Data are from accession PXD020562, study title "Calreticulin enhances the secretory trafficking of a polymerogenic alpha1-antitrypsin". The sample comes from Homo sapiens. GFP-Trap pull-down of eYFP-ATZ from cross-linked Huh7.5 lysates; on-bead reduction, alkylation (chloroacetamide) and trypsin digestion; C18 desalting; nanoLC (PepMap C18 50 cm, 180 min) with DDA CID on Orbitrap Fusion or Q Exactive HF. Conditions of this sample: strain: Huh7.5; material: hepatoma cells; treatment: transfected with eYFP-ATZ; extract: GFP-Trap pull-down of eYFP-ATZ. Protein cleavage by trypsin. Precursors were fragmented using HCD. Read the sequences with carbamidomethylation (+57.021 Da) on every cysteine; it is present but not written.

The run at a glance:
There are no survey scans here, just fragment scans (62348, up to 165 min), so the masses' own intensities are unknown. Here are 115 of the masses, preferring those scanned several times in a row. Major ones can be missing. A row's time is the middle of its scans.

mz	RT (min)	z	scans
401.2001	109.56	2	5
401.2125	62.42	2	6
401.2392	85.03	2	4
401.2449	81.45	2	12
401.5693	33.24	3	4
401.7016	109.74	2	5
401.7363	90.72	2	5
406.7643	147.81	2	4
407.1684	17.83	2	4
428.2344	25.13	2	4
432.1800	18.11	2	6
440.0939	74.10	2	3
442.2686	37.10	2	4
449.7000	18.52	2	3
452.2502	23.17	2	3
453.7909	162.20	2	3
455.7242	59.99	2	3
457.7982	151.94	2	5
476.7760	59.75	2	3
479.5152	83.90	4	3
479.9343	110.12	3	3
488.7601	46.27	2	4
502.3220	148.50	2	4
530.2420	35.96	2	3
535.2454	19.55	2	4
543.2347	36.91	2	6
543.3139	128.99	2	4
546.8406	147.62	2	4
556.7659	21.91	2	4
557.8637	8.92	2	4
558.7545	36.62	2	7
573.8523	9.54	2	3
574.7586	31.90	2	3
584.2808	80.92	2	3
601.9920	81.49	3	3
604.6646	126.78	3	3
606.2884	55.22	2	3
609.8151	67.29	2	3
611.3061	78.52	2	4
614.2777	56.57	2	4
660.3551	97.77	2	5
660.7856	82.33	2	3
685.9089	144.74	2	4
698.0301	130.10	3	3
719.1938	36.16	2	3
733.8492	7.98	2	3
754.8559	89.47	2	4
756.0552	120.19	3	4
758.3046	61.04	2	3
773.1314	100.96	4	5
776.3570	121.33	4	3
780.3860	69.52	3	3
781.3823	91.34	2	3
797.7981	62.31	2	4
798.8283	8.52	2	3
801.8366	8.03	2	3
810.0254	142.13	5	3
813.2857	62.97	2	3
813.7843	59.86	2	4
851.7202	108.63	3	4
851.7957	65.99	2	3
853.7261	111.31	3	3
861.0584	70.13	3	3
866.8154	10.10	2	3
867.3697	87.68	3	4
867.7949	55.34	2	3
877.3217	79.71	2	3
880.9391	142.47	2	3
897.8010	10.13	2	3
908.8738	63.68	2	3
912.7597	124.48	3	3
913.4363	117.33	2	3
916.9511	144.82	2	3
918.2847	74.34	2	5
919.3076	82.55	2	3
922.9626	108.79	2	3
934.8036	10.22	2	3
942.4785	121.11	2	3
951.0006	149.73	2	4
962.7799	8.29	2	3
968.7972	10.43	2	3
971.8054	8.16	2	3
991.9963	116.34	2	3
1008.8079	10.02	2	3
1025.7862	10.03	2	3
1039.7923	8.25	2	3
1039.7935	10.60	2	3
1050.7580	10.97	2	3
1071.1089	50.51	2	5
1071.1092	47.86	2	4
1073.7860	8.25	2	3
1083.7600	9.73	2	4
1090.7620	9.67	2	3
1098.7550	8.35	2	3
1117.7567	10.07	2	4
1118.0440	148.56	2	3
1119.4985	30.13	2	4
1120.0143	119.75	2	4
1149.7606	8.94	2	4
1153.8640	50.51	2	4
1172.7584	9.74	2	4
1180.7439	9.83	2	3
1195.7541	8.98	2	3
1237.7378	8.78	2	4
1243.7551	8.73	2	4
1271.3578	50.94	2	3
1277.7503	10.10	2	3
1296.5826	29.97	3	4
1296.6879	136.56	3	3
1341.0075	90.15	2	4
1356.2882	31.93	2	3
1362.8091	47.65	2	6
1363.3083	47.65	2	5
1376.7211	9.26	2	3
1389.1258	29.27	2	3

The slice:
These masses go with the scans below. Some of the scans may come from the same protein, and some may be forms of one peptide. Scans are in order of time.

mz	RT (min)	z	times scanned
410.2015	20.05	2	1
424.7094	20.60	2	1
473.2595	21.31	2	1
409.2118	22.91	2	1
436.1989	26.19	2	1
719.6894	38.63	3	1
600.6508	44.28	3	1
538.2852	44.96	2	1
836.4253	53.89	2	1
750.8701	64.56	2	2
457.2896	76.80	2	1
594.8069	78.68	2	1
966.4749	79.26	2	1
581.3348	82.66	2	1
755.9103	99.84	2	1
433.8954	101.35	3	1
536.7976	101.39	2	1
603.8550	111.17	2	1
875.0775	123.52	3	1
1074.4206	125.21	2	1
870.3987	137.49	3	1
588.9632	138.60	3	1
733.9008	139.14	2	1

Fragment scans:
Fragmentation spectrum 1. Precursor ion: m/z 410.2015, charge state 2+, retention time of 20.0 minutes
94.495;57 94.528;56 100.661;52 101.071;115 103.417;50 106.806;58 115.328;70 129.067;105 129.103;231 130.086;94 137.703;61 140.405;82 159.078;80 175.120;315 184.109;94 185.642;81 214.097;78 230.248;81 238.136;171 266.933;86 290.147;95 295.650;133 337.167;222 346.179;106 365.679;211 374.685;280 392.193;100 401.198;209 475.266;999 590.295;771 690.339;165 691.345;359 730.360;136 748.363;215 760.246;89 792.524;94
Proposed peptide: AGTDGKDR (99%)
Peak assignments: 101.07: a2 | 129.07: b2 | 159.08: internal-GT | 175.12: y1 | 238.14: y4++ | 290.15: y2 | 295.65: y5++ | 337.17: y6-H2O++ | 346.18: y6++ | 365.68: y7-H2O++ | 374.69: y7++ | 401.20: precursor-H2O++ | 475.27: y4 | 590.30: y5 | 691.35: y6 | 730.36: y7-H2O | 748.36: y7

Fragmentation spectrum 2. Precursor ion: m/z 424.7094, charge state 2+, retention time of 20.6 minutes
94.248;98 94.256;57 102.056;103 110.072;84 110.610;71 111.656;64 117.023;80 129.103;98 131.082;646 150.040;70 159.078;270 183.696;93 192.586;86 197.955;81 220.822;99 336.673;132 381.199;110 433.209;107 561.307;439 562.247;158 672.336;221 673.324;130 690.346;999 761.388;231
Proposed peptide: SAEEREK (90%)
Peak assignments: 102.06: E immonium | 129.10: y1-H2O | 131.08: a2 | 159.08: b2 | 336.67: y5-H2O++ | 381.20: y6++ | 561.31: y4 | 672.34: y5-H2O | 673.32: y5-NH3 | 690.35: y5 | 761.39: y6

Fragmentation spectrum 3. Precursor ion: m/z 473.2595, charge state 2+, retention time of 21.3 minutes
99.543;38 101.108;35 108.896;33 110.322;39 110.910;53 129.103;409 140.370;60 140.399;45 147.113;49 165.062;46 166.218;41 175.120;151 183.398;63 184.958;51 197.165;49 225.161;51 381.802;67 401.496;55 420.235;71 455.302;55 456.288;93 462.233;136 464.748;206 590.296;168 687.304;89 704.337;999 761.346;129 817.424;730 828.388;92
Proposed peptide: KLNQGTER (99%)
Peak assignments: 101.11: a1 | 175.12: y1 | 225.16: b2-NH3 | 462.23: y4 | 464.75: precursor-NH3++ | 590.30: y5 | 687.30: y6-NH3 | 704.34: y6 | 817.42: y7

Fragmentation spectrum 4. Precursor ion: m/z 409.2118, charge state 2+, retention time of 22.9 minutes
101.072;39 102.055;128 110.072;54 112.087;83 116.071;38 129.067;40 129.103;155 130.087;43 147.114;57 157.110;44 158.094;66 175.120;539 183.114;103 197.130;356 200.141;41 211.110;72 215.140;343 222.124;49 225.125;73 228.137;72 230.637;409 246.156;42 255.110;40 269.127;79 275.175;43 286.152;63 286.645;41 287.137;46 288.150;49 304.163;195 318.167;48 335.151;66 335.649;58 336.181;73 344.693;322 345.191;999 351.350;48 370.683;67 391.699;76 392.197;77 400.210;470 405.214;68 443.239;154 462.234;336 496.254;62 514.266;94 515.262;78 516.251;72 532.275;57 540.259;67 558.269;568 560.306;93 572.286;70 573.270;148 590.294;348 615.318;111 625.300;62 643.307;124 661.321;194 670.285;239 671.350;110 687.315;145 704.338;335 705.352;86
Relative to scan 3, this peptide measures about 128.10 Da lighter. Shared peaks include scan 3's y1, y4, y5 and y6.
Proposed peptide: LNQGTER (99%)
Peak assignments: 101.07: Q immonium | 102.06: E immonium | 112.09: R-NH3 immonium | 157.11: y1-H2O | 158.09: y1-NH3 | 175.12: y1 | 200.14: a2 | 211.11: b2-NH3 | 228.14: b2 | 286.15: y2-H2O | 286.65: y5-H2O++ | 287.14: y2-NH3 | 304.16: y2 | 400.21: precursor-H2O++ | 405.21: y3 | 462.23: y4 | 496.25: b5-H2O | 514.27: b5 | 572.29: y5-H2O | 573.27: y5-NH3 | 590.29: y5 | 615.32: a6 | 625.30: b6-H2O | 643.31: b6 | 687.32: y6-NH3 | 704.34: y6

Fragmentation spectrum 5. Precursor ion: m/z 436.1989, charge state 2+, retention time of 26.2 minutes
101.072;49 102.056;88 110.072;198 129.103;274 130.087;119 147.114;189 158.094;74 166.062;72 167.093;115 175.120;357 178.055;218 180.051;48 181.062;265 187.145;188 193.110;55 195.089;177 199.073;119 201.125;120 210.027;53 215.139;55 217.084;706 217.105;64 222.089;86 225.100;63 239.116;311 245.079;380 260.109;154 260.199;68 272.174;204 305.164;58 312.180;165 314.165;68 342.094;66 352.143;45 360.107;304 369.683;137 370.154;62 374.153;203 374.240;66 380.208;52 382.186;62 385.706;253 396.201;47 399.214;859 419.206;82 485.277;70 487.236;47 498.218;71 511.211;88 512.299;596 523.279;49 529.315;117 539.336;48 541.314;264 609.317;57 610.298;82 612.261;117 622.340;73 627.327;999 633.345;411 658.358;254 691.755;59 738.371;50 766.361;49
Proposed peptide: DEDLSHR (98%)
Peak assignments: 102.06: E immonium | 110.07: H immonium | 158.09: y1-NH3 | 175.12: y1 | 201.13: internal-LS | 217.08: a2 | 225.10: internal-SH | 245.08: b2 | 305.16: y5-H2O++ | 312.18: y2 | 314.17: y5++ | 342.09: b3-H2O | 360.11: b3 | 369.68: y6-H2O++ | 382.19: y3-NH3 | 399.21: y3 | 512.30: y4 | 609.32: y5-H2O | 610.30: y5-NH3 | 627.33: y5

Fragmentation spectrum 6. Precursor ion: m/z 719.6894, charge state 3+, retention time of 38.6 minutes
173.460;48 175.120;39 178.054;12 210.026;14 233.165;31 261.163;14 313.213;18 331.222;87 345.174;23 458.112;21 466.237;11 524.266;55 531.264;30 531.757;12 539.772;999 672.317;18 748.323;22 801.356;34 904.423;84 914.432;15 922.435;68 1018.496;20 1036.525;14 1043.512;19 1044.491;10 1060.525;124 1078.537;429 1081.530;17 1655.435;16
Proposed peptide: ASRVPSSDEEVVEEPQSRR (35%); alternatively another sequence or form (65%)
Peak assignments: 175.12: y1 | 331.22: y2 | 1043.51: y18++

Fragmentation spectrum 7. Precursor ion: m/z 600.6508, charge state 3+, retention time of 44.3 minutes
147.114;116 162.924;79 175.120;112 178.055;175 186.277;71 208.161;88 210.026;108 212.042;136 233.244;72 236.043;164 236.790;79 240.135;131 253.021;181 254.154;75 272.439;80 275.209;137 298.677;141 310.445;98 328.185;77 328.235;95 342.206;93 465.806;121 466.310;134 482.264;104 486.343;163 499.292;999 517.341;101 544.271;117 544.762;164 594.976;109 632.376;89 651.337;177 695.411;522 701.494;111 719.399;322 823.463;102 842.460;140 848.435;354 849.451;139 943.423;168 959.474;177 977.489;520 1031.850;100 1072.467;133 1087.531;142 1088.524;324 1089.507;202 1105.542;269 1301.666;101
Proposed peptide: KEAVAPVQEESDLEKK (99%)
Peak assignments: 147.11: y1 | 240.14: b2-H2O | 275.21: y2 | 298.68: b6++ | 482.26: b5-NH3 | 499.29: b5 | 517.34: y4 | 544.27: y9-H2O++ | 544.76: y9-NH3++ | 594.98: precursor-NH3+++ | 632.38: y5 | 651.34: y11++ | 695.41: b7 | 719.40: y6 | 823.46: b8 | 848.44: y7 | 959.47: y8-H2O | 977.49: y8 | 1087.53: y9-H2O | 1088.52: y9-NH3 | 1105.54: y9 | 1301.67: y11

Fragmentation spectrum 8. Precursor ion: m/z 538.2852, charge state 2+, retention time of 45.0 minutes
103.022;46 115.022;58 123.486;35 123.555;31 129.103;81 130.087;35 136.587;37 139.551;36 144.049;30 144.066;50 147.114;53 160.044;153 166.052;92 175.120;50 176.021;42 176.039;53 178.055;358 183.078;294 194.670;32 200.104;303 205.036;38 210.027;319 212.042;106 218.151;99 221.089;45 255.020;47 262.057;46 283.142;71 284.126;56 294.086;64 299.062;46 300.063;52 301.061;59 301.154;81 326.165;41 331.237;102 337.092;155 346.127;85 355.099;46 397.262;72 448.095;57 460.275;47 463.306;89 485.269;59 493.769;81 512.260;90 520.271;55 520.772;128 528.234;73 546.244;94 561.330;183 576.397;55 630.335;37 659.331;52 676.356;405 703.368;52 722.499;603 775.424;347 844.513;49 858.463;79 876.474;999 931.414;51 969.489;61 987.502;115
Proposed peptide: AQTVDTEIAK (99%)
Peak assignments: 129.10: y1-H2O | 130.09: y1-NH3 | 147.11: y1 | 183.08: b2-NH3 | 200.10: b2 | 218.15: y2 | 283.14: b3-H2O | 284.13: b3-NH3 | 301.15: b3 | 331.24: y3 | 346.13: internal-DTE | 460.28: y4 | 493.77: y9-H2O++ | 561.33: y5 | 659.33: y6-NH3 | 676.36: y6 | 775.42: y7 | 858.46: y8-H2O | 876.47: y8 | 987.50: y9-NH3

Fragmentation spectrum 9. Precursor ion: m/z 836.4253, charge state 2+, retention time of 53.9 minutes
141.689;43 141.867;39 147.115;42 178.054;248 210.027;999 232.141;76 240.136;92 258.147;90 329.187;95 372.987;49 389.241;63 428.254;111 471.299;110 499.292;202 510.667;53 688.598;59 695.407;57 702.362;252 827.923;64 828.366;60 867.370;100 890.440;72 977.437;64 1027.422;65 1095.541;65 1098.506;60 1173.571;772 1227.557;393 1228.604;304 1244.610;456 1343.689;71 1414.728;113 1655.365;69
Relative to scan 7, the neutral mass is about 128.09 Da lighter. Shared peaks include scan 7's b5, b7 and y1. Shifted by that mass: that scan's y4 to 389.24 (y3 here), y9 to 977.44 (y8 here), y11 to 1173.57 (y10 here).
Proposed peptide: KEAVAPVQEESDLEK (99%)
Peak assignments: 147.12: y1 | 240.14: b2-H2O | 258.15: b2 | 329.19: b3 | 389.24: y3 | 428.25: b4 | 471.30: a5 | 499.29: b5 | 695.41: b7 | 827.92: precursor-NH3++ | 977.44: y8 | 1173.57: y10 | 1227.56: y11-NH3 | 1244.61: y11 | 1343.69: y12 | 1414.73: y13

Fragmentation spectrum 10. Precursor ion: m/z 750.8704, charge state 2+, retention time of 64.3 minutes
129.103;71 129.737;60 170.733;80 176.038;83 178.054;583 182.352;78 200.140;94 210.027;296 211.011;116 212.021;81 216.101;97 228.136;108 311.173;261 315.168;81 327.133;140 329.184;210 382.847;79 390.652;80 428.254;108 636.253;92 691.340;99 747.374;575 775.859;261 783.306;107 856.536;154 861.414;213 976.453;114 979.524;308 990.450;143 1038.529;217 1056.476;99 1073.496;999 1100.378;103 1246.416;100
Proposed peptide: LSQVPDNPPDYQK (90%)
Peak assignments: 129.10: y1-H2O | 200.14: internal-QV-CO | 216.10: internal-SQ | 228.14: internal-QV | 311.17: b3-H2O | 315.17: internal-SQV | 327.13: internal-PDN | 329.18: b3 | 428.25: b4 | 747.37: y6 | 861.41: y7 | 976.45: y8 | 1056.48: y9-NH3 | 1073.50: y9

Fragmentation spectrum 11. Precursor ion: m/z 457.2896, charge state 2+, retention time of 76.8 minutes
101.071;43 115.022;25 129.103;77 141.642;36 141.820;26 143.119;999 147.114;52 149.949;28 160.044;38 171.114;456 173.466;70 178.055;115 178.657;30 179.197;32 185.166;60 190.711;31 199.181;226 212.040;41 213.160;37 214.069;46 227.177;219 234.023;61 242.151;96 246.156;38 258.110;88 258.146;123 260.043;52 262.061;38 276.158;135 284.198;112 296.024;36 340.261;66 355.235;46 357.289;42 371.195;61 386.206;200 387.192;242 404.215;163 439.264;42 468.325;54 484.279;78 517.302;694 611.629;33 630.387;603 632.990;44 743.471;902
Proposed peptide: AVLLLQEK (99%)
Peak assignments: 101.07: Q immonium | 129.10: y1-H2O | 143.12: a2 | 147.11: y1 | 171.11: b2 | 185.17: internal-VL-CO | 199.18: internal-LL-CO | 213.16: internal-VL | 227.18: internal-LL | 242.15: internal-LQ | 258.11: internal-QE | 258.15: y2-H2O | 276.16: y2 | 284.20: b3 | 340.26: internal-LLL | 355.24: internal-LLQ | 371.20: internal-LQE | 386.21: y3-H2O | 387.19: y3-NH3 | 404.22: y3 | 484.28: internal-LLQE | 517.30: y4 | 630.39: y5 | 743.47: y6

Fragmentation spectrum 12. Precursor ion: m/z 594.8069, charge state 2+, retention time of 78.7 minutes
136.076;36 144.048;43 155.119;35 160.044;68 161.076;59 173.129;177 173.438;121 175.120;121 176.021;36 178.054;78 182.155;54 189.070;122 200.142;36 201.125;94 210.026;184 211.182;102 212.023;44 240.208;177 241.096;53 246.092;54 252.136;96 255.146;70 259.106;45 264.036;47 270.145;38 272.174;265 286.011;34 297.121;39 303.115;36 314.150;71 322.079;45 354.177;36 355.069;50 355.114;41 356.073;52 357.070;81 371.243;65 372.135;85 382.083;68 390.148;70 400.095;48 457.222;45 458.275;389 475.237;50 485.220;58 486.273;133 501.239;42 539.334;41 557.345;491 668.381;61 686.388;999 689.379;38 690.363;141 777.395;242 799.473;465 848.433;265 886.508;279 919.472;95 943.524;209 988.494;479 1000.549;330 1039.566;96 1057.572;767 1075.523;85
Proposed peptide: MGGGSIEVSVPR (99%)
Peak assignments: 161.08: a2 | 173.13: internal-SI-CO | 175.12: y1 | 189.07: b2 | 201.13: internal-SI | 246.09: b3 | 255.15: y2-NH3 | 259.11: internal-GGGS | 272.17: y2 | 303.12: b4 | 371.24: y3 | 372.14: b5-H2O | 390.15: b5 | 458.28: y4 | 485.22: b6-H2O | 539.33: y5-H2O | 557.35: y5 | 668.38: y6-H2O | 686.39: y6 | 799.47: y7 | 886.51: y8 | 943.52: y9 | 1000.55: y10 | 1039.57: y11-H2O | 1057.57: y11

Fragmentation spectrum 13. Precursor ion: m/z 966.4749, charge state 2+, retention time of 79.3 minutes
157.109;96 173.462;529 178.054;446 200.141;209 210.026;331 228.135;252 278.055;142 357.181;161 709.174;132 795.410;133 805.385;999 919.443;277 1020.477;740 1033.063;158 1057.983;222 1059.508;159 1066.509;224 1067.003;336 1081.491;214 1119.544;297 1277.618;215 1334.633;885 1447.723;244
Proposed peptide: NLEQLGGTVTNPGGSGTSSR (90%)
Peak assignments: 157.11: y1-H2O | 200.14: a2 | 228.14: b2 | 357.18: b3 | 795.41: b8-H2O | 805.39: y9 | 1020.48: y11 | 1119.54: y12 | 1277.62: y14 | 1334.63: y15 | 1447.72: y16

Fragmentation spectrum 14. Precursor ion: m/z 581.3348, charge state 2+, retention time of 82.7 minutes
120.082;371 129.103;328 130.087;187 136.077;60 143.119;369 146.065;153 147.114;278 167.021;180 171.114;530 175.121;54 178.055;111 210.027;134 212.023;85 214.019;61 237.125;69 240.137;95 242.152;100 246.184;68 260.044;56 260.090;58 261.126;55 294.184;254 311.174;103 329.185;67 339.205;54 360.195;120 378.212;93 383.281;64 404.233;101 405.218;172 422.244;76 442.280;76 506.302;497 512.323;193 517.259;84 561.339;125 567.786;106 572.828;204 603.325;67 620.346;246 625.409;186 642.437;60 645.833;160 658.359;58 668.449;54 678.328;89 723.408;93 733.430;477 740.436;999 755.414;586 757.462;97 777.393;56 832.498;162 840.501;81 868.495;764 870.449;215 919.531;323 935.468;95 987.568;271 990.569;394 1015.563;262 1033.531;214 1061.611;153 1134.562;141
Proposed peptide: RILELDQFK (99%)
Peak assignments: 120.08: F immonium | 129.10: y1-H2O | 130.09: y1-NH3 | 147.11: y1 | 294.18: y2 | 383.28: b3 | 404.23: y3-H2O | 405.22: y3-NH3 | 422.24: y3 | 512.32: b4 | 572.83: precursor-NH3++ | 625.41: b5 | 723.41: b6-NH3 | 740.44: b6 | 840.50: a7 | 868.50: b7 | 987.57: y8-H2O | 1015.56: b8
Probable second peptide in the scan: VAASVLNPYVK, 2+, precursor 580.84. Ions: 171.11: b2 | 242.15: b3 | 246.18: y2 | 329.19: b4 | 506.30: y4 | 620.35: y5 | 733.43: y6 | 832.50: y7 | 919.53: y8 | 990.57: y9 | 1061.61: y10

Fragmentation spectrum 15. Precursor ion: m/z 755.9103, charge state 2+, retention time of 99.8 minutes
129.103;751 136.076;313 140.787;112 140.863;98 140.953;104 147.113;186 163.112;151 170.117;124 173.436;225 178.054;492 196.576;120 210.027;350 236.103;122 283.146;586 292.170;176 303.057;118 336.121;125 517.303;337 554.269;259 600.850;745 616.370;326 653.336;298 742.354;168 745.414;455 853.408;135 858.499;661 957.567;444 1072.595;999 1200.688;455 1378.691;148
Proposed peptide: FYKDVLEVGELAK (99%)
Peak assignments: 129.10: y1-H2O | 136.08: Y immonium | 147.11: y1 | 283.15: a2 | 517.30: y5 | 554.27: b4 | 600.85: y11++ | 616.37: y6 | 653.34: b5 | 745.41: y7 | 858.50: y8 | 957.57: y9 | 1072.60: y10 | 1200.69: y11

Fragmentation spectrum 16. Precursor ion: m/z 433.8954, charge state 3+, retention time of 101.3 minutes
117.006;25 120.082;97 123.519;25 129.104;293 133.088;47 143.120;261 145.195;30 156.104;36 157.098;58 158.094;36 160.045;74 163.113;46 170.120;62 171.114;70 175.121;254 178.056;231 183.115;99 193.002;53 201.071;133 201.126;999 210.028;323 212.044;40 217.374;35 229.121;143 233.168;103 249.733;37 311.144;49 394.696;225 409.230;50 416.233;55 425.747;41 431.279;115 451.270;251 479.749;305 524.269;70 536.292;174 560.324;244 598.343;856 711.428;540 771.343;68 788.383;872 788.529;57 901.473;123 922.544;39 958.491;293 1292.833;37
Proposed peptide: not identified

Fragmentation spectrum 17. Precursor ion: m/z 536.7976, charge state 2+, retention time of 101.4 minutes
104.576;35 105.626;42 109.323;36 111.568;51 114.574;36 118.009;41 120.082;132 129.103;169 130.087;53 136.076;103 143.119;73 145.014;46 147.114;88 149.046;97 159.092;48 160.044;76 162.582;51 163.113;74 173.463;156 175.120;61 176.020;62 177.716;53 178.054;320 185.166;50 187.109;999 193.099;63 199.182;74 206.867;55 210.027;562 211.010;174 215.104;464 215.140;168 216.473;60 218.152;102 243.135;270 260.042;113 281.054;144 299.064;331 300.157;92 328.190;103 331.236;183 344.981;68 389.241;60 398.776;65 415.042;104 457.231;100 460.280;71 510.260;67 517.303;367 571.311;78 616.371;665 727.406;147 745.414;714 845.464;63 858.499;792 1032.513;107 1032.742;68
Relative to scan 15, this peptide measures about 438.23 Da lighter. Recurring here: scan 15's y1, y5, y6, y7 and y8. Shifted by that mass: that scan's b5 to 215.10 (b2 here).
Proposed peptide: DVLEVGELAK (99%)
Peak assignments: 129.10: y1-H2O | 130.09: y1-NH3 | 147.11: y1 | 187.11: a2 | 215.10: b2 | 215.14: internal-LE-CO | 218.15: y2 | 243.14: internal-LE | 300.16: internal-GEL | 328.19: b3 | 331.24: y3 | 457.23: b4 | 460.28: y4 | 517.30: y5 | 616.37: y6 | 727.41: y7-H2O | 745.41: y7 | 858.50: y8

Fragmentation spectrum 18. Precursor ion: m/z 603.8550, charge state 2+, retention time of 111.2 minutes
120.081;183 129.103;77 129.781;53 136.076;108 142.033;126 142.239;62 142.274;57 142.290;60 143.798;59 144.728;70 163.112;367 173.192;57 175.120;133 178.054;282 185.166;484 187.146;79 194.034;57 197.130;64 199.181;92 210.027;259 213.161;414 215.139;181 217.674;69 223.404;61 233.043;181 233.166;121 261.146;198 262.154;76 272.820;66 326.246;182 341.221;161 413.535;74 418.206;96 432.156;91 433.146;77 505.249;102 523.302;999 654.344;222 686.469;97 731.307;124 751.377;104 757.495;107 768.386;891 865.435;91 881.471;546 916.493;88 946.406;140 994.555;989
Proposed peptide: LVLLNMPGPPR (99%)
Peak assignments: 175.12: y1 | 185.17: a2 | 213.16: b2 | 262.15: y5++ | 326.25: b3 | 341.22: internal-LLN | 523.30: y5 | 654.34: y6 | 768.39: y7 | 881.47: y8 | 994.56: y9

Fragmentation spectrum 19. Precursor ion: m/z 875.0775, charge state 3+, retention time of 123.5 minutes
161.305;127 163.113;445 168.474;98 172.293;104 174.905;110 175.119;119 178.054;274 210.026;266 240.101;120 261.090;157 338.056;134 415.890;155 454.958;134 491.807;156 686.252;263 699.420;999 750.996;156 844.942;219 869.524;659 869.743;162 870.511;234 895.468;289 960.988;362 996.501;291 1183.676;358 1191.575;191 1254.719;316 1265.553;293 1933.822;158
Proposed peptide: QDMEQAMTSSEMANSLGLPALKDR (90%)
Peak assignments: 175.12: y1 | 261.09: internal-ME | 491.81: y9++ | 686.25: b6-NH3 | 699.42: y6 | 844.94: y16++ | 869.52: y8 | 895.47: y17++ | 960.99: y18++ | 996.50: y19++ | 1183.68: y11 | 1254.72: y12

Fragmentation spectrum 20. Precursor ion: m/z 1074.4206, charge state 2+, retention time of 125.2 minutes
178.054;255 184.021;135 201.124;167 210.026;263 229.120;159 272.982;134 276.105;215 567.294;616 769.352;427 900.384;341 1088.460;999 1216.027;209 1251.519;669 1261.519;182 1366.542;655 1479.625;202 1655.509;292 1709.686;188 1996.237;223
Proposed peptide: SMGYDDLDYGMMSDYGTAR (99%)
Peak assignments: 201.12: internal-DL-CO | 229.12: internal-DL | 276.11: b3 | 567.29: y5 | 769.35: y7 | 900.38: y8 | 1088.46: y10 | 1251.52: y11 | 1366.54: y12 | 1479.63: y13 | 1709.69: y15

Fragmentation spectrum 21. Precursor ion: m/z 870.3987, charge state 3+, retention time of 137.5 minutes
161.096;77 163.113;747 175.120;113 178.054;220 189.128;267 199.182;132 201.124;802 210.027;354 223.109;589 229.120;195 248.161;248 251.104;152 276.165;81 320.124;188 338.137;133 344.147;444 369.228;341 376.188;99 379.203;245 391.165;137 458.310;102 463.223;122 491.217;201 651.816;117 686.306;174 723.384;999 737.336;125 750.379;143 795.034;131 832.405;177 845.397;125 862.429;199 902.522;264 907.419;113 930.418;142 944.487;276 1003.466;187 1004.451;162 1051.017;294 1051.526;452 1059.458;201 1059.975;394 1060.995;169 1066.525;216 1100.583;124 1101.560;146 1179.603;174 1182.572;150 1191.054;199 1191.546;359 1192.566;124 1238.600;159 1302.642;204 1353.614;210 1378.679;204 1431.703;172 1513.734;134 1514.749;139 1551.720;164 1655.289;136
Proposed peptide: no confident match

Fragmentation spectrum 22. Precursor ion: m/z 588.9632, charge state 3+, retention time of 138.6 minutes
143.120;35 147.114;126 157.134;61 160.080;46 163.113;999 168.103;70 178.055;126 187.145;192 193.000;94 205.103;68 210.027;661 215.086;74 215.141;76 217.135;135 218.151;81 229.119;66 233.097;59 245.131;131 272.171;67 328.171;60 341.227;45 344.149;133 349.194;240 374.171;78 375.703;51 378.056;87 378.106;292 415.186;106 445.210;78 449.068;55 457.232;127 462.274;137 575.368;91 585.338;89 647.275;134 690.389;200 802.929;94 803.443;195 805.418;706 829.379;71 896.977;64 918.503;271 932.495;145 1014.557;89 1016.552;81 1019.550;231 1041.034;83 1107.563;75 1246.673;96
Proposed peptide: MTLADDVTLDDLIMAK (99%)
Peak assignments: 147.11: y1 | 205.10: a2 | 215.09: b2-H2O | 218.15: y2 | 233.10: b2 | 328.17: b3-H2O | 344.15: internal-LDD | 349.19: y3 | 415.19: internal-LADD | 457.23: internal-LDDL | 462.27: y4 | 575.37: y5 | 647.28: b6 | 690.39: y6 | 805.42: y7 | 829.38: b8-H2O | 918.50: y8 | 1019.55: y9

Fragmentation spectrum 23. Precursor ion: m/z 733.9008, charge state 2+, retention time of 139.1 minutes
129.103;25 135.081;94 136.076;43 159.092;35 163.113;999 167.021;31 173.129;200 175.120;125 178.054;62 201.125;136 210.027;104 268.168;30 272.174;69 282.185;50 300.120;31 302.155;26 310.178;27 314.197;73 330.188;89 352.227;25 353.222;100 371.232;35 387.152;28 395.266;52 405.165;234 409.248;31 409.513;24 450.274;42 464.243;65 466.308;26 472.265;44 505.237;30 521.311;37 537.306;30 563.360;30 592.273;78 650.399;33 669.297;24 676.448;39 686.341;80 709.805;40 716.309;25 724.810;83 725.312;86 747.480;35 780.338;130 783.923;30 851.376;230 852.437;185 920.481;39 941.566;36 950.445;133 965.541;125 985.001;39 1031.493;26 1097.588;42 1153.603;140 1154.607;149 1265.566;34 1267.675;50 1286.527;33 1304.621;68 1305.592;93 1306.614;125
Proposed peptide: SLLGMLSDLQVYK (99%)
Peak assignments: 129.10: y1-H2O | 136.08: Y immonium | 173.13: a2 | 201.13: b2 | 302.16: internal-LGM | 310.18: y2 | 353.22: b4-H2O | 371.23: b4 | 409.25: y3 | 537.31: y4 | 650.40: y5 | 965.54: y8 | 1153.60: y10 | 1154.61: y10 isotope

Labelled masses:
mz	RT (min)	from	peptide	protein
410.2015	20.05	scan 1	AGTDGKDR	DHX15
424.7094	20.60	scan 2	SAEEREK	CCT6A
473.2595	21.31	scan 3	KLNQGTER	POR
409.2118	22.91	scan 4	LNQGTER	POR
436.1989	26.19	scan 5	DEDLSHR	TMEM165
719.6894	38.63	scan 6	ASRVPSSDEEVVEEPQSRR (only a guess)	-
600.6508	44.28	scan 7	KEAVAPVQEESDLEKK	DYNC1I2
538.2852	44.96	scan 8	AQTVDTEIAK	PPP4R1
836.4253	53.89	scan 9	KEAVAPVQEESDLEK	DYNC1I2
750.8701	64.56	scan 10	LSQVPDNPPDYQK	LSS
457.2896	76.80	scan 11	AVLLLQEK	LSS
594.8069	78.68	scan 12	MGGGSIEVSVPR	FUBP3
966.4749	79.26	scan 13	NLEQLGGTVTNPGGSGTSSR	STXBP2
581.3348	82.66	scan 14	RILELDQFK	XRCC6
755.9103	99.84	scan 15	FYKDVLEVGELAK	NAA50
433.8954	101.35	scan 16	unlabelled	-
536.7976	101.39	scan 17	DVLEVGELAK	NAA50
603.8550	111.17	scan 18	LVLLNMPGPPR	SLC12A4 (or a close relative)
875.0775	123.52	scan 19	QDMEQAMTSSEMANSLGLPALKDR	ARL1
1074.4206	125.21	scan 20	SMGYDDLDYGMMSDYGTAR	CTNND1
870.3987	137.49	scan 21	unlabelled	-
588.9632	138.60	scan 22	MTLADDVTLDDLIMAK	PSMC1
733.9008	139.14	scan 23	SLLGMLSDLQVYK	CUL4A

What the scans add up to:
- Scans 3 and 4: 2 peptides of NADPH--cytochrome P450 reductase (POR, P16435). These scans cover residues 291-298 of its 677 residues.
- Scans 7 and 9: 2 peptides of Cytoplasmic dynein 1 intermediate chain 2 (DYNC1I2, Q13409). These scans cover residues 41-56 of its 638 residues.
- Scans 10 and 11: 2 peptides of Lanosterol synthase (LSS, P48449). These scans cover residues 420-432 and 463-470 of its 732 residues.
- Scans 15 and 17: 2 peptides of N-alpha-acetyltransferase 50 (NAA50, Q9GZZ1). These scans cover residues 35-47 of its 169 residues.